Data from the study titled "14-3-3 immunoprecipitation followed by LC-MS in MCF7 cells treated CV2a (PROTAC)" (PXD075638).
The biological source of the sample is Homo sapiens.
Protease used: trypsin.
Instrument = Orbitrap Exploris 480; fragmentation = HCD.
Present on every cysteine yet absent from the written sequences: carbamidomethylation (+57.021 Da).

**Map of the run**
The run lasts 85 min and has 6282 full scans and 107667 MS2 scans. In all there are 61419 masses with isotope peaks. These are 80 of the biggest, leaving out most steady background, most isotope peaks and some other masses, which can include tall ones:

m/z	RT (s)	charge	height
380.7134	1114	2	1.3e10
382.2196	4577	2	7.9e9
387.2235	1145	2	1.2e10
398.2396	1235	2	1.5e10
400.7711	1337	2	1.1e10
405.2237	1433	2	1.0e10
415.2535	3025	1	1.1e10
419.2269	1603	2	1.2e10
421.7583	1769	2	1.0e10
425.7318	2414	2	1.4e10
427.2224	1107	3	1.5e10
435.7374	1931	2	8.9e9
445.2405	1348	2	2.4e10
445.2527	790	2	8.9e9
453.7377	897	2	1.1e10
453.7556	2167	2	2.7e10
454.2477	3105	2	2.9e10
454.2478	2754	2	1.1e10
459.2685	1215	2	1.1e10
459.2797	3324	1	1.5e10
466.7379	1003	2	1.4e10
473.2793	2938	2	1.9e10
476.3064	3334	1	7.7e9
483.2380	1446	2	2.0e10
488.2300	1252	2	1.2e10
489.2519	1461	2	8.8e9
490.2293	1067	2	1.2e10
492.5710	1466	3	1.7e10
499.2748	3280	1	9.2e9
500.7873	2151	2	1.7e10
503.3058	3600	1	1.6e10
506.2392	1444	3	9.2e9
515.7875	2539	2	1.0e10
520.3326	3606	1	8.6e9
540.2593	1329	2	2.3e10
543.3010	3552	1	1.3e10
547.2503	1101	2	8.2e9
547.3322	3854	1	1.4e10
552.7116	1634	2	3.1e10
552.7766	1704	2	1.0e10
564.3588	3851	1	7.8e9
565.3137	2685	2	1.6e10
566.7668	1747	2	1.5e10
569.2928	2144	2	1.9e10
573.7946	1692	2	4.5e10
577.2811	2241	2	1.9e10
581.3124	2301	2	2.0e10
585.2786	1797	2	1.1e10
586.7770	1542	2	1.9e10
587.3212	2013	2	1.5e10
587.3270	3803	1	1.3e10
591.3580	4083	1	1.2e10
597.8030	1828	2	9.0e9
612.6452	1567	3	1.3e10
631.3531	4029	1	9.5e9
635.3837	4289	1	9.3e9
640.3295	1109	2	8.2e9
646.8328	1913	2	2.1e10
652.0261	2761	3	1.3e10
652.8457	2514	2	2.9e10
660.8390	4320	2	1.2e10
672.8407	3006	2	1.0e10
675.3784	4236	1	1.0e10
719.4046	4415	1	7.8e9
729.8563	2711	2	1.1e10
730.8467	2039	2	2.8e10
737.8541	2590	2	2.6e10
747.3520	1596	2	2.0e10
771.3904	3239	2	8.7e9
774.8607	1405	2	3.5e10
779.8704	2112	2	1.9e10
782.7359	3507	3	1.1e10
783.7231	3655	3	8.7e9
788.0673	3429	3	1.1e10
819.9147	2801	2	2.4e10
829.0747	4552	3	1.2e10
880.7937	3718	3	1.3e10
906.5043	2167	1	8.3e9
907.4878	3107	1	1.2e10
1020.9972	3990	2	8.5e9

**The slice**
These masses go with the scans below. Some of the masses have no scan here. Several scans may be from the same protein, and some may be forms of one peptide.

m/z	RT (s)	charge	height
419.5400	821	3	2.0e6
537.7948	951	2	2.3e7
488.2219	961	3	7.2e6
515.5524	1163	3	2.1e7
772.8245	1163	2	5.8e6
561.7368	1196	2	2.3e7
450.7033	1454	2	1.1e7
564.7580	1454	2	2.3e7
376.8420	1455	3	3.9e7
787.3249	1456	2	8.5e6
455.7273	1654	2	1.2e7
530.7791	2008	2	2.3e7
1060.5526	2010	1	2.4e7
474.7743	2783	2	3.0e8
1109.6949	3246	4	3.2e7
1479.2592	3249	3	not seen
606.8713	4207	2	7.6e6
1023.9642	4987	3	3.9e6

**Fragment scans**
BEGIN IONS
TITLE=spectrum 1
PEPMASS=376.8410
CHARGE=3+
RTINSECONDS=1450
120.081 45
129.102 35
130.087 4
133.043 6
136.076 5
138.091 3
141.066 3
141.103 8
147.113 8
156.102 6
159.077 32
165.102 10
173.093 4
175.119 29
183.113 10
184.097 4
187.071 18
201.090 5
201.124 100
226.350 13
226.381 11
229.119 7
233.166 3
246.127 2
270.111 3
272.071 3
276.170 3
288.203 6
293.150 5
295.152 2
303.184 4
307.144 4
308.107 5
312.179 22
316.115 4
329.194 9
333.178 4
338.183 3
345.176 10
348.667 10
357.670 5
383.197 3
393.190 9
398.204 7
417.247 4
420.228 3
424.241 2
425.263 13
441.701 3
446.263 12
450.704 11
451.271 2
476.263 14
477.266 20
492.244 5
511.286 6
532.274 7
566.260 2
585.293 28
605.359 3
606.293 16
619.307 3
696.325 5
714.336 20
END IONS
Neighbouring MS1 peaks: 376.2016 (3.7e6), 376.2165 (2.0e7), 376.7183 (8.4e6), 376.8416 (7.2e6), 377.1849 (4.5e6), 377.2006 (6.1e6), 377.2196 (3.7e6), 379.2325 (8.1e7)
Candidate sequences: {"DLDAECLHR": 0.99}
Labelled peaks:
- 133.04: Imm-C(cam)
- 159.08: DA-CO internal
- 175.12: y1
- 187.07: DA internal
- 201.12: a2
- 229.12: b2
- 293.15: y4^2
- 295.15: y2-NH3
- 312.18: y2
- 316.12: DAE internal
- 348.67: y5-H2O^2
- 357.67: y5^2
- 393.19: y6^2
- 425.26: y3
- 441.70: y7-H2O^2
- 450.70: y7^2
- 585.29: y4
- 696.33: y5-H2O
- 714.34: y5

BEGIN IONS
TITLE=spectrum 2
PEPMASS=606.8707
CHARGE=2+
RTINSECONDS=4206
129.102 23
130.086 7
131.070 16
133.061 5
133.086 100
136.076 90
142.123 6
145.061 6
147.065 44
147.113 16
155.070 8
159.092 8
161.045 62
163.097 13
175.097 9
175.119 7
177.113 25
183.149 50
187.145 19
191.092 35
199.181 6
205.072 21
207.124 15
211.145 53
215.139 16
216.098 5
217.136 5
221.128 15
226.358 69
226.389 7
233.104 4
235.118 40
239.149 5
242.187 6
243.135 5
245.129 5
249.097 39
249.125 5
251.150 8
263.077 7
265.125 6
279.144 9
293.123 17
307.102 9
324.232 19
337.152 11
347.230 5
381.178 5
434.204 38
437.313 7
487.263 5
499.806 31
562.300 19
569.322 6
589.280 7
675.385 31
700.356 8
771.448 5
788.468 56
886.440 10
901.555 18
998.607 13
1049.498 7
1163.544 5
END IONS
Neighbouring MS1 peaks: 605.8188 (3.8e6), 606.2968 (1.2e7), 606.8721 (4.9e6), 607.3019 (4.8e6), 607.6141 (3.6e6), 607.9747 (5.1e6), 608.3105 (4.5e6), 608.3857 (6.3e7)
Candidate sequences: {"LTPLILKPFGN": 0.99}
Labelled peaks:
- 133.06: y1
- 187.15: a2
- 215.14: b2
- 337.15: y3
- 434.20: y4
- 437.31: PLIL internal
- 499.81: y9^2
- 562.30: y5
- 675.39: y6
- 771.45: y7-NH3
- 788.47: y7
- 901.56: y8
- 998.61: y9

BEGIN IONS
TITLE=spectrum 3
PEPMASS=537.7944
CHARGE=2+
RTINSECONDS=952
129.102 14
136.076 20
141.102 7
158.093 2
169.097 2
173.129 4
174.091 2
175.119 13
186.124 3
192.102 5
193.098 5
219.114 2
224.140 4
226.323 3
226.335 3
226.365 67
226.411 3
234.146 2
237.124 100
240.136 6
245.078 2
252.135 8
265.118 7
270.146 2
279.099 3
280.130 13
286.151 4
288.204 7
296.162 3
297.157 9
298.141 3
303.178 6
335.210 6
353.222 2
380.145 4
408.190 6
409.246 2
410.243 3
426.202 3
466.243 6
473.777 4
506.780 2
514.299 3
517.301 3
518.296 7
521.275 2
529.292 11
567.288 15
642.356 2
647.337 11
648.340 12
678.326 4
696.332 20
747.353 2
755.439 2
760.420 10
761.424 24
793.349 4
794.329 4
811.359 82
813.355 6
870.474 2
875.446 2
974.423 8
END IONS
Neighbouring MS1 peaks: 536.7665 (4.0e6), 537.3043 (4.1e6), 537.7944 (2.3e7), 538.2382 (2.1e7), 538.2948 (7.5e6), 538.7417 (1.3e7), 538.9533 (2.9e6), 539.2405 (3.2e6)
Candidate sequences: {"AKDLTEEIR": 0.90}
Labelled peaks:
- 158.09: y1-NH3
- 175.12: y1
- 288.20: y2
- 297.16: b3-H2O
- 298.14: b3-NH3
- 410.24: b4-H2O
- 647.34: y5
- 760.42: y6
- 875.45: y7

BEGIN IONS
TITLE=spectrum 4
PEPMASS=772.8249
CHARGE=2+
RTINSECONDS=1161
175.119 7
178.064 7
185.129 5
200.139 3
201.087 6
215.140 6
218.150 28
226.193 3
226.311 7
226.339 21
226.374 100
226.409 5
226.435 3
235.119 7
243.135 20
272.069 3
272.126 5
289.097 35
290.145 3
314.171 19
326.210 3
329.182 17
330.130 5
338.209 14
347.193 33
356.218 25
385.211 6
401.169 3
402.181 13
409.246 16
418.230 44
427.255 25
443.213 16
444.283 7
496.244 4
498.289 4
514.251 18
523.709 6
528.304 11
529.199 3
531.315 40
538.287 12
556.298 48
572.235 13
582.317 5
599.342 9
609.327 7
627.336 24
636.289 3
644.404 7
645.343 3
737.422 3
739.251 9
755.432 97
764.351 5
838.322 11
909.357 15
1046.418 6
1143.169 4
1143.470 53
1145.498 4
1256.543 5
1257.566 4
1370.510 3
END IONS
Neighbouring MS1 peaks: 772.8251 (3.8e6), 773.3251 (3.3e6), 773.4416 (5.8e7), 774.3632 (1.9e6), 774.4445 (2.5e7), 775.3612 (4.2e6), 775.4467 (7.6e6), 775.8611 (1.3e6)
Candidate sequences: {"CQLPHAVCCEDR": 0.99}
Labelled peaks:
- 175.12: y1
- 272.07: b2-NH3
- 289.10: b2
- 290.15: y2
- 402.18: b3
- 523.71: y8^2
- 572.24: y9^2
- 636.29: b5
- 739.25: y5
- 838.32: y6
- 909.36: y7
- 1046.42: y8
- 1143.47: y9
- 1256.54: y10
- 1370.51: b11

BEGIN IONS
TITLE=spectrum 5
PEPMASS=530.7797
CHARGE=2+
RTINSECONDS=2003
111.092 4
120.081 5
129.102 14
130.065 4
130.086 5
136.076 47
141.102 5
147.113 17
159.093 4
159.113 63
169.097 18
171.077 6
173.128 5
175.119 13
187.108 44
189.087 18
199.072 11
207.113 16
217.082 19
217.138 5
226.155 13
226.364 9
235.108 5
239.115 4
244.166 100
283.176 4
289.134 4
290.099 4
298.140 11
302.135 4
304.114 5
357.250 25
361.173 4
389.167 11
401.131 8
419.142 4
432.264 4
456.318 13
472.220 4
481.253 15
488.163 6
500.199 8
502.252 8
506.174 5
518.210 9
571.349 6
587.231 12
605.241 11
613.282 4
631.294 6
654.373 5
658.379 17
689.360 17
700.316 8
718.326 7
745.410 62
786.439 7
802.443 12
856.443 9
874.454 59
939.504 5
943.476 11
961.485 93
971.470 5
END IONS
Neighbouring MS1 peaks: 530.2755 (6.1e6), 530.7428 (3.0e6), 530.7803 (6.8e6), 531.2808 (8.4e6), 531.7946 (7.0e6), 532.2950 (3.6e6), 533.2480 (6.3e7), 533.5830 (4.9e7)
Candidate sequences: {"VSESSDVLPK": 0.99}
Labelled peaks:
- 129.10: y1-H2O
- 130.09: y1-NH3
- 147.11: y1
- 159.11: a2
- 169.10: b2-H2O
- 187.11: b2
- 189.09: SE-CO internal
- 199.07: SE-H2O internal
- 217.08: SE internal
- 226.16: y2-H2O
- 244.17: y2
- 290.10: SSD internal
- 298.14: b3-H2O
- 302.14: SDV internal
- 304.11: SES internal
- 357.25: y3
- 389.17: SSDV internal
- 419.14: ESSD internal
- 456.32: y4
- 571.35: y5
- 587.23: b6-H2O
- 605.24: b6
- 658.38: y6
- 745.41: y7
- 856.44: y8-H2O
- 874.45: y8
- 943.48: y9-H2O
- 961.49: y9

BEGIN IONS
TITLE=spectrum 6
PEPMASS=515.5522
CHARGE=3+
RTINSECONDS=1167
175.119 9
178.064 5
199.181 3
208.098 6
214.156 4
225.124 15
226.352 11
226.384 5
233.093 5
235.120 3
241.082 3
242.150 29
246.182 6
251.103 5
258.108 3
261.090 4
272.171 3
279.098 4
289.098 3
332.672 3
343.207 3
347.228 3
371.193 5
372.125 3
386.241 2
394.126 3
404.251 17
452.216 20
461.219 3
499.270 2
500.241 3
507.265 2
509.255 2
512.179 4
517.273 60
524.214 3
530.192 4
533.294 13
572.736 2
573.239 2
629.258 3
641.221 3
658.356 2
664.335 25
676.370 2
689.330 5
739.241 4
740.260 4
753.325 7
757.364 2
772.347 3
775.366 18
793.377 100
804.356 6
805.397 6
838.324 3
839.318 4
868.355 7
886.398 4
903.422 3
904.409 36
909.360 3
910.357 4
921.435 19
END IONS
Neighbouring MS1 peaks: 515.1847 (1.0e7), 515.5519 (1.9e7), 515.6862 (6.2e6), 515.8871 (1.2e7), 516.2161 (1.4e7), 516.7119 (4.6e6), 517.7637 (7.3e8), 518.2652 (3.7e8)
Candidate sequences: {"CQLPHAVCCEDR": 0.50}
Labelled peaks:
- 175.12: y1
- 289.10: b2
- 689.33: b6-H2O
- 739.24: y5
- 838.32: y6
- 909.36: y7

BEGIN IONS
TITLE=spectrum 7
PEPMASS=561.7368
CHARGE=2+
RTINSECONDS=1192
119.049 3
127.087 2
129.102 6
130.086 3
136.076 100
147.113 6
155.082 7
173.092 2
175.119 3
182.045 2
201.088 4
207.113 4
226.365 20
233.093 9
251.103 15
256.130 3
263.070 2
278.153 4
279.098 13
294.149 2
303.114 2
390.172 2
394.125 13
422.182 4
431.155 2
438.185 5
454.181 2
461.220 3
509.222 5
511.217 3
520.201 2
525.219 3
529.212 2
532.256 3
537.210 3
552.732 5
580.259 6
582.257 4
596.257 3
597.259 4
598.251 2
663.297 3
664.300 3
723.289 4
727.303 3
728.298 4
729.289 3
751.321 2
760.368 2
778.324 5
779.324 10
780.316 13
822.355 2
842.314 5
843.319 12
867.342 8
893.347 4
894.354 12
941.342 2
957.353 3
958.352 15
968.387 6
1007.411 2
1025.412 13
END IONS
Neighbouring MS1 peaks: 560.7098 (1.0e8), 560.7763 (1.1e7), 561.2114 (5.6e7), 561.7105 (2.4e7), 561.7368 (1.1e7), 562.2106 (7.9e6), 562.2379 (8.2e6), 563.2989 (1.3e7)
Candidate sequences: {"PGTSGWDSCR": 0.99}
Labelled peaks:
- 127.09: a2
- 155.08: b2
- 175.12: y1
- 256.13: b3
- 422.18: y3
- 537.21: y4
- 552.73: p-H2O^2
- 723.29: y5
- 780.32: y6
- 867.34: y7
- 968.39: y8
- 1007.41: y9-H2O
- 1025.41: y9

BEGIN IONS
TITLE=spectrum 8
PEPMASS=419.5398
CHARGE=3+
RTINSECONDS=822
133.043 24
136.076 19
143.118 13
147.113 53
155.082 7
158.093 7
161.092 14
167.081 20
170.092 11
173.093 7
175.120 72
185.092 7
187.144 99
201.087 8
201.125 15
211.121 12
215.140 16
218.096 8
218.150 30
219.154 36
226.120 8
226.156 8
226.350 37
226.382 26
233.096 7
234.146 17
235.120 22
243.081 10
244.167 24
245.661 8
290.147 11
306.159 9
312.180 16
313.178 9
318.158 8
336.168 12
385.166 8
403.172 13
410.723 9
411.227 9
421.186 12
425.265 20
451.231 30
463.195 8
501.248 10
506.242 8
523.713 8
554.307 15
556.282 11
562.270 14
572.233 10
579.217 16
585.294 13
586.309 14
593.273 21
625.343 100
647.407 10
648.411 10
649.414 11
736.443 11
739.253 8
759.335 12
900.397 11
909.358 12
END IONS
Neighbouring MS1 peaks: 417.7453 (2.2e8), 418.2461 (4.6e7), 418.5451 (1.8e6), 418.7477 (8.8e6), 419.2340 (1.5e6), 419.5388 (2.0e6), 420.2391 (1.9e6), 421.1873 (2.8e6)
Against scan 1, the neutral mass is about 128.10 Da heavier. Shared peaks include scan 1's y1, y2, y3 and y4.
Candidate sequences: {"KDLDAECLHR": 0.90}
Labelled peaks:
- 133.04: Imm-C(cam)
- 158.09: y1-NH3
- 175.12: y1
- 226.12: b2-H2O
- 312.18: y2
- 425.27: y3
- 585.29: y4
- 900.40: y7

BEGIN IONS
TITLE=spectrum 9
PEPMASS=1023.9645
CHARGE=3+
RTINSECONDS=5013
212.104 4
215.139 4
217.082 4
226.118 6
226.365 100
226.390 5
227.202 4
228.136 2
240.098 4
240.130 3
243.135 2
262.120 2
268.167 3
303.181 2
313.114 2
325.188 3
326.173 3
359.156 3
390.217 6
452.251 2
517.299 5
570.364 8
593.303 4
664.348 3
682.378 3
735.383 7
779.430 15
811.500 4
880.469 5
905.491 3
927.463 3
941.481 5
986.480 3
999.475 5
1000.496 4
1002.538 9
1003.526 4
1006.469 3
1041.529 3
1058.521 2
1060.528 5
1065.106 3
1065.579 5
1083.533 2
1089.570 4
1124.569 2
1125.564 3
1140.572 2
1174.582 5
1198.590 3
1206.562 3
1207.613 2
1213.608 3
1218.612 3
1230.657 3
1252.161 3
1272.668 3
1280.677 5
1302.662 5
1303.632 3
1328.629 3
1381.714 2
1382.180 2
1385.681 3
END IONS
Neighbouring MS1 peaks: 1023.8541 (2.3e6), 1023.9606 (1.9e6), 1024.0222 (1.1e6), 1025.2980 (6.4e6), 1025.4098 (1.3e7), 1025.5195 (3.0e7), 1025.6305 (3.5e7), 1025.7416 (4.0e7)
Candidate sequences: no confident match

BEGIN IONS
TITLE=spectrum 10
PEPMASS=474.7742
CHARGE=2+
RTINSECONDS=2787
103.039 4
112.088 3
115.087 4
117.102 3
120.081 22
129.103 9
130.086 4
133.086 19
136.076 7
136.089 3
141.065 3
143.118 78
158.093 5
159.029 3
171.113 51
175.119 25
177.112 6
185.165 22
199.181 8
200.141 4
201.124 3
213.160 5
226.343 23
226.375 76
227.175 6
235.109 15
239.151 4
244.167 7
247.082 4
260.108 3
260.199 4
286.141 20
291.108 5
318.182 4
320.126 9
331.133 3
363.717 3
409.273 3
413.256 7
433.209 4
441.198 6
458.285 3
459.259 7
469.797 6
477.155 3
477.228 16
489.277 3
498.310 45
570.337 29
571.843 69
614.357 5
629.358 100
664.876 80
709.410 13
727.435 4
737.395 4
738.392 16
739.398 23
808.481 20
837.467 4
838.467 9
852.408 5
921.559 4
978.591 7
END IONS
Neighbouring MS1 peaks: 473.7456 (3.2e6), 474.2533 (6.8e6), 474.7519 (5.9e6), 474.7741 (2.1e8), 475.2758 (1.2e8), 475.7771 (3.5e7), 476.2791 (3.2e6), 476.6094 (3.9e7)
Candidate sequences: no confident match

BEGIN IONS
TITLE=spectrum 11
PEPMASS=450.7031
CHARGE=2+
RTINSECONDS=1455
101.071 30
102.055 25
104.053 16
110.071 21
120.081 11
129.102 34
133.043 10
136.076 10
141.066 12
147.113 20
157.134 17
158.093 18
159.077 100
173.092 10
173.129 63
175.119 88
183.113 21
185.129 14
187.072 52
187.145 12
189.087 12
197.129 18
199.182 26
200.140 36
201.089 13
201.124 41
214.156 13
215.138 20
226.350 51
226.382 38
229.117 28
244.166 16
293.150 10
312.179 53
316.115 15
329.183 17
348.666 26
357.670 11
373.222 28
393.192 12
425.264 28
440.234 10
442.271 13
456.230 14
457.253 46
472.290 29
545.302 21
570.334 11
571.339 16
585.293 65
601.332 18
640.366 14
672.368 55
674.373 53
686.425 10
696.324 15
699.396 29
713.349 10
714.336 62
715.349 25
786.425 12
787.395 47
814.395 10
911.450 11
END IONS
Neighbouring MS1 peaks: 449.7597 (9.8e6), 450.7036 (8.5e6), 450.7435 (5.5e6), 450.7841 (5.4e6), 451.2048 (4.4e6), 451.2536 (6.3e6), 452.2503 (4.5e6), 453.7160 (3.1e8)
Against scan 1, the neutral mass is about 228.11 Da lighter. The two peak together, so the shorter may have broken off the longer in the ion source. Shared peaks include scan 1's y1, y2, y3, y4, y4^2, y5, y5^2 and y6^2.
Candidate sequences: {"DAECLHR": 0.99}
Labelled peaks:
- 102.06: Imm-E
- 110.07: Imm-H
- 133.04: Imm-C(cam)
- 158.09: y1-NH3
- 159.08: a2
- 175.12: y1
- 187.07: b2
- 293.15: y4^2
- 312.18: y2
- 316.12: b3
- 348.67: y5-H2O^2
- 357.67: y5^2
- 393.19: y6^2
- 425.26: y3
- 585.29: y4
- 696.32: y5-H2O
- 714.34: y5

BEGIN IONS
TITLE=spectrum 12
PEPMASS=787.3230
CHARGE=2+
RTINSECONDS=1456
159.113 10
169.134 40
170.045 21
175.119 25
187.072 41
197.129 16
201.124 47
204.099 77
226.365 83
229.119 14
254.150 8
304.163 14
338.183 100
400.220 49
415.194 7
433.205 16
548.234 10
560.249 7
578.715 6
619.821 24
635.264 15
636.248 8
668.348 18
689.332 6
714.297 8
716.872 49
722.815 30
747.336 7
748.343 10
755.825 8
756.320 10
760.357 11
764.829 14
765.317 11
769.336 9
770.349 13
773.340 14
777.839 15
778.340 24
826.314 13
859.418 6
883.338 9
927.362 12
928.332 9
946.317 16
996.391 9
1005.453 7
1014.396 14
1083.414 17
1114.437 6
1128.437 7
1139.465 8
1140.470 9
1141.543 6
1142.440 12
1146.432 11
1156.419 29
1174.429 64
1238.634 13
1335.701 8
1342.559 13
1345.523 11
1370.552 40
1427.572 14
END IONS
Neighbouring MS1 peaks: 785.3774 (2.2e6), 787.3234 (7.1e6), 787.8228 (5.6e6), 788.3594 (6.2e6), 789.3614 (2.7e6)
Candidate sequences: {"DIGCDQHTSCPVGQ": 0.99}
Labelled peaks:
- 187.07: y2-NH3
- 201.12: a2
- 204.10: y2
- 229.12: b2
- 254.15: PVG internal
- 400.22: y4
- 560.25: y5
- 578.72: b10-H2O^2
- 636.25: b11^2
- 714.30: b13^2
- 748.34: y7
- 826.31: b7
- 927.36: b8
- 996.39: b9-H2O
- 1014.40: b9
- 1146.43: a10
- 1156.42: b10-H2O
- 1174.43: b10
- 1342.56: a12
- 1345.52: y12
- 1370.55: b12
- 1427.57: b13

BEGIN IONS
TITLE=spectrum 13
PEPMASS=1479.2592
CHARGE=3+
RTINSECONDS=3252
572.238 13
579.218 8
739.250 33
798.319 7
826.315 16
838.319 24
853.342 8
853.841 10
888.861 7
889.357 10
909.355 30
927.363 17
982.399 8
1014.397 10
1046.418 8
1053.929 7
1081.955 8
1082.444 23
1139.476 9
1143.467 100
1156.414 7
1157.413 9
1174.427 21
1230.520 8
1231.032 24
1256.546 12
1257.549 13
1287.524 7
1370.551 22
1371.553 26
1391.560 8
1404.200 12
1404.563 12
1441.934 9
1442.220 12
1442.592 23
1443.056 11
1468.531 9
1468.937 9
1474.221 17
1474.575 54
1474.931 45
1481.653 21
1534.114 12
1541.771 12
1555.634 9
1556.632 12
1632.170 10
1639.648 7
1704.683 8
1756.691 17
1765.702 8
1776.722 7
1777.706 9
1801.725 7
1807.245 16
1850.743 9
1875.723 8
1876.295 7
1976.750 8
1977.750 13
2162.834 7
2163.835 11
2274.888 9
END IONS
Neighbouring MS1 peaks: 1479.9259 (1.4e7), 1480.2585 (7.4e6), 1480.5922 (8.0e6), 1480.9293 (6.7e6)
Compared with scan 12, this peptide measures about 2862.12 Da heavier. Recurring here: that scan's b7, b8, b9, b10 and b12.
Candidate sequences: {"DIGCDQHTSCPVGQTCCPSLGGSWACCQLPHAVCCEDR": 0.90}
Labelled peaks:
- 572.24: y9^2
- 579.22: y4
- 739.25: y5
- 798.32: a7
- 826.32: b7
- 838.32: y6
- 909.36: y7
- 927.36: b8
- 1014.40: b9
- 1046.42: y8
- 1143.47: y9
- 1156.41: b10-H2O
- 1157.41: b10-NH3
- 1174.43: b10
- 1230.52: y21^2
- 1256.55: y10
- 1257.55: y10+i
- 1370.55: b12
- 1371.55: b12+i
- 1555.63: b14
- 1556.63: b14+i
- 1639.65: b15-NH3
- 1704.68: y13
- 1976.75: b17
- 1977.75: b17+i

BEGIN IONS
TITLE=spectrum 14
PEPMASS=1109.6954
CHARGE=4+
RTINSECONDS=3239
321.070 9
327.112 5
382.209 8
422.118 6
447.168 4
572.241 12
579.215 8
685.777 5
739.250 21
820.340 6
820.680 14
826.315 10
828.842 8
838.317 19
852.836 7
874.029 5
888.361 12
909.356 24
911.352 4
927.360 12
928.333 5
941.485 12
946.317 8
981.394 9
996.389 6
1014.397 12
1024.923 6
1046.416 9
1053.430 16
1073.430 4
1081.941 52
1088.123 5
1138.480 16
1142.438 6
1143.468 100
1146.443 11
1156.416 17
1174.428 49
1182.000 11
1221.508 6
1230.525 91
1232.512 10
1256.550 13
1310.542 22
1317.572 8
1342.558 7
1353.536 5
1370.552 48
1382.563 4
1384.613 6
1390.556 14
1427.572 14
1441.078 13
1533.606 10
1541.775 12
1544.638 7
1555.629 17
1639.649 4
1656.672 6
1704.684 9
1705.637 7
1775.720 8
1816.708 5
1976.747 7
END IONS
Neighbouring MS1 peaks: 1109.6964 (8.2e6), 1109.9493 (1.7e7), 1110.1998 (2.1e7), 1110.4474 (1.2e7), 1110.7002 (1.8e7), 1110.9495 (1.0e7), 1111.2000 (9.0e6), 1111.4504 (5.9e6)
Same neutral mass as scan 13, at another charge and at about the same time. Shared peaks include that scan's y6, y7, y8, y9, y9^2, y10, y13 and y21^2.
Candidate sequences: {"DIGCDQHTSCPVGQTCCPSLGGSWACCQLPHAVCCEDR": 0.99}
Labelled peaks:
- 321.07: CC internal
- 382.21: PVGQ internal
- 422.12: TCC internal
- 447.17: GQTC internal
- 572.24: y9^2
- 579.22: y4
- 685.78: b12^2
- 739.25: y5
- 820.34: b15-NH3^2
- 820.68: y21^3
- 826.32: b7
- 828.84: b15^2
- 838.32: y6
- 852.84: y13^2
- 874.03: y22^3
- 888.36: y14^2
- 909.36: y7
- 927.36: b8
- 981.39: y15^2
- 996.39: b9-H2O
- 1014.40: b9
- 1024.92: y16^2
- 1046.42: y8
- 1053.43: y17^2
- 1073.43: y18-NH3^2
- 1081.94: y18^2
- 1088.12: y28^3
- 1138.48: y19^2
- 1143.47: y9
- 1156.42: b10-H2O
- 1174.43: b10
- 1182.00: y20^2
- 1221.51: y21-H2O^2
- 1230.53: y21^2
- 1256.55: y10
- 1310.54: y22^2
- 1342.56: a12
- 1353.54: b12-NH3
- 1370.55: b12
- 1384.61: y11
- 1390.56: y23^2
- 1427.57: b13
- 1441.08: y24^2
- 1533.61: y26^2
- 1544.64: y12
- 1555.63: b14
- 1639.65: b15-NH3
- 1656.67: b15
- 1704.68: y13
- 1775.72: y14
- 1816.71: b16
- 1976.75: b17

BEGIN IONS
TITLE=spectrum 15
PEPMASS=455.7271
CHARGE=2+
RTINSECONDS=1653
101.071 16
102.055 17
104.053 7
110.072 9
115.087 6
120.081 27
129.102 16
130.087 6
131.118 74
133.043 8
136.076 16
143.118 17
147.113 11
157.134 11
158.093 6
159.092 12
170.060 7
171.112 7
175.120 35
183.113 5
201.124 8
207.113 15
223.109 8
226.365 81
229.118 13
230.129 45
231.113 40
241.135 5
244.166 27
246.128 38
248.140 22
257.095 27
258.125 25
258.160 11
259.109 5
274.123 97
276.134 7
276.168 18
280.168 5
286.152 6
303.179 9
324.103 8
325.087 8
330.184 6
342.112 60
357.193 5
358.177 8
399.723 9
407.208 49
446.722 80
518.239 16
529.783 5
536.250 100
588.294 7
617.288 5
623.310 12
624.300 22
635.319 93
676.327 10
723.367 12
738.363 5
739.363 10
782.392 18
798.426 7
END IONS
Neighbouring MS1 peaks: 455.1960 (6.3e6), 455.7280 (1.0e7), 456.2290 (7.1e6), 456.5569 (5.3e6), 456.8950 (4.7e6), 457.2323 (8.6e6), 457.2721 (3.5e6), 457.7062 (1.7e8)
Candidate sequences: {"QFVEMTR": 0.99}
Labelled peaks:
- 101.07: a1
- 102.06: Imm-E
- 104.05: Imm-M
- 120.08: Imm-F
- 158.09: y1-NH3
- 175.12: y1
- 248.14: a2
- 258.13: b2-H2O
- 258.16: y2-H2O
- 259.11: b2-NH3
- 276.13: b2
- 276.17: y2
- 357.19: b3-H2O
- 358.18: b3-NH3
- 407.21: y3
- 446.72: p-H2O^2
- 518.24: y4-H2O
- 536.25: y4
- 635.32: y5
- 782.39: y6

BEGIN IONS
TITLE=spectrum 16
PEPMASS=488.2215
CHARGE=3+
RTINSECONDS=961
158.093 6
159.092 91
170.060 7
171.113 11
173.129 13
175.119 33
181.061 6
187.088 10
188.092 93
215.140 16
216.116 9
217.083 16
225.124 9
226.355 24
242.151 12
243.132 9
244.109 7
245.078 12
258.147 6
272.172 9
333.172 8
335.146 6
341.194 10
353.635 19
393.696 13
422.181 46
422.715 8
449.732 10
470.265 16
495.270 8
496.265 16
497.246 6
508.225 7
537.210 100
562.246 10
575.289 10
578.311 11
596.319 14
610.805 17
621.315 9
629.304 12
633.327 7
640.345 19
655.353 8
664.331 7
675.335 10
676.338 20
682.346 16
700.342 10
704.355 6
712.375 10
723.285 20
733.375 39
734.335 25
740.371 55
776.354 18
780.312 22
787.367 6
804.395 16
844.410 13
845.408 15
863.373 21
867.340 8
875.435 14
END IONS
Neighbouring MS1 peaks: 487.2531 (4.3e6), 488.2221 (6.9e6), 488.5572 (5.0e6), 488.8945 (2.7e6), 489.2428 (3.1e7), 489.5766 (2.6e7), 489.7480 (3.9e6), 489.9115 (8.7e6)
Against scan 7, the neutral mass is about 340.18 Da heavier. Shared peaks include that scan's y1, y3, y4, y5, y6 and y7. Moved by the same mass: that scan's b2 to 495.27 (b5 here), b3 to 596.32 (b6 here).
Candidate sequences: {"SPRPGTSGWDSCR": 0.99}
Labelled peaks:
- 158.09: y1-NH3
- 159.09: Imm-W
- 175.12: y1
- 216.12: GW-CO internal
- 244.11: GW internal
- 333.17: b7-H2O^2
- 335.15: y2
- 341.19: b3
- 353.64: y5-NH3^2
- 422.18: y3
- 495.27: b5
- 537.21: y4
- 578.31: b6-H2O
- 596.32: b6
- 712.38: a8
- 723.29: y5
- 740.37: b8
- 780.31: y6
- 867.34: y7

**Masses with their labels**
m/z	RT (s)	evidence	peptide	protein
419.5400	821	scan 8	KDLDAECLHR	KRT80 (or a close relative), a contaminant
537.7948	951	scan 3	AKDLTEEIR	DISC1
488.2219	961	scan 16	SPRPGTSGWDSCR	KRT80 (or a close relative), a contaminant
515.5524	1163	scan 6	CQLPHAVCCEDR (only a guess)	GRN, if the peptide is right
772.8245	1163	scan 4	CQLPHAVCCEDR	GRN
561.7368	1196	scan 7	PGTSGWDSCR	KRT80 (or a close relative), a contaminant
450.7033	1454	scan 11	DAECLHR	KRT80 (or a close relative), a contaminant
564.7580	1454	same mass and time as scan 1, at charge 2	DLDAECLHR	KRT80 (or a close relative), a contaminant
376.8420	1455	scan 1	DLDAECLHR	KRT80 (or a close relative), a contaminant
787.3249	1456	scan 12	DIGCDQHTSCPVGQ	GRN
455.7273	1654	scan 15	QFVEMTR	ARCN1
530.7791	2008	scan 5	VSESSDVLPK	KRT8 (or a close relative)
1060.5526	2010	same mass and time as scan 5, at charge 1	VSESSDVLPK	KRT8 (or a close relative)
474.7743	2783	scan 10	unlabelled	-
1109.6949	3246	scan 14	DIGCDQHTSCPVGQTCCPSLGGSWACCQLPHAVCCEDR	GRN
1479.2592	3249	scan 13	DIGCDQHTSCPVGQTCCPSLGGSWACCQLPHAVCCEDR	GRN
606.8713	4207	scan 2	LTPLILKPFGN	LBR
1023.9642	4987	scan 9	unlabelled	-

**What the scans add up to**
- Scans 1, 7, 8, 11 and 16: 5 peptides of Keratin, type II cytoskeletal 80 (KRT80, Q6KB66), a common contaminant. These scans cover residues 23-35 and 190-199 of its 452 residues.
- Scans 4, 12, 13 and 14: 3 peptides of Progranulin (GRN, P28799). These scans cover residues 441-478 of its 593 residues. Scan 6 may belong here too.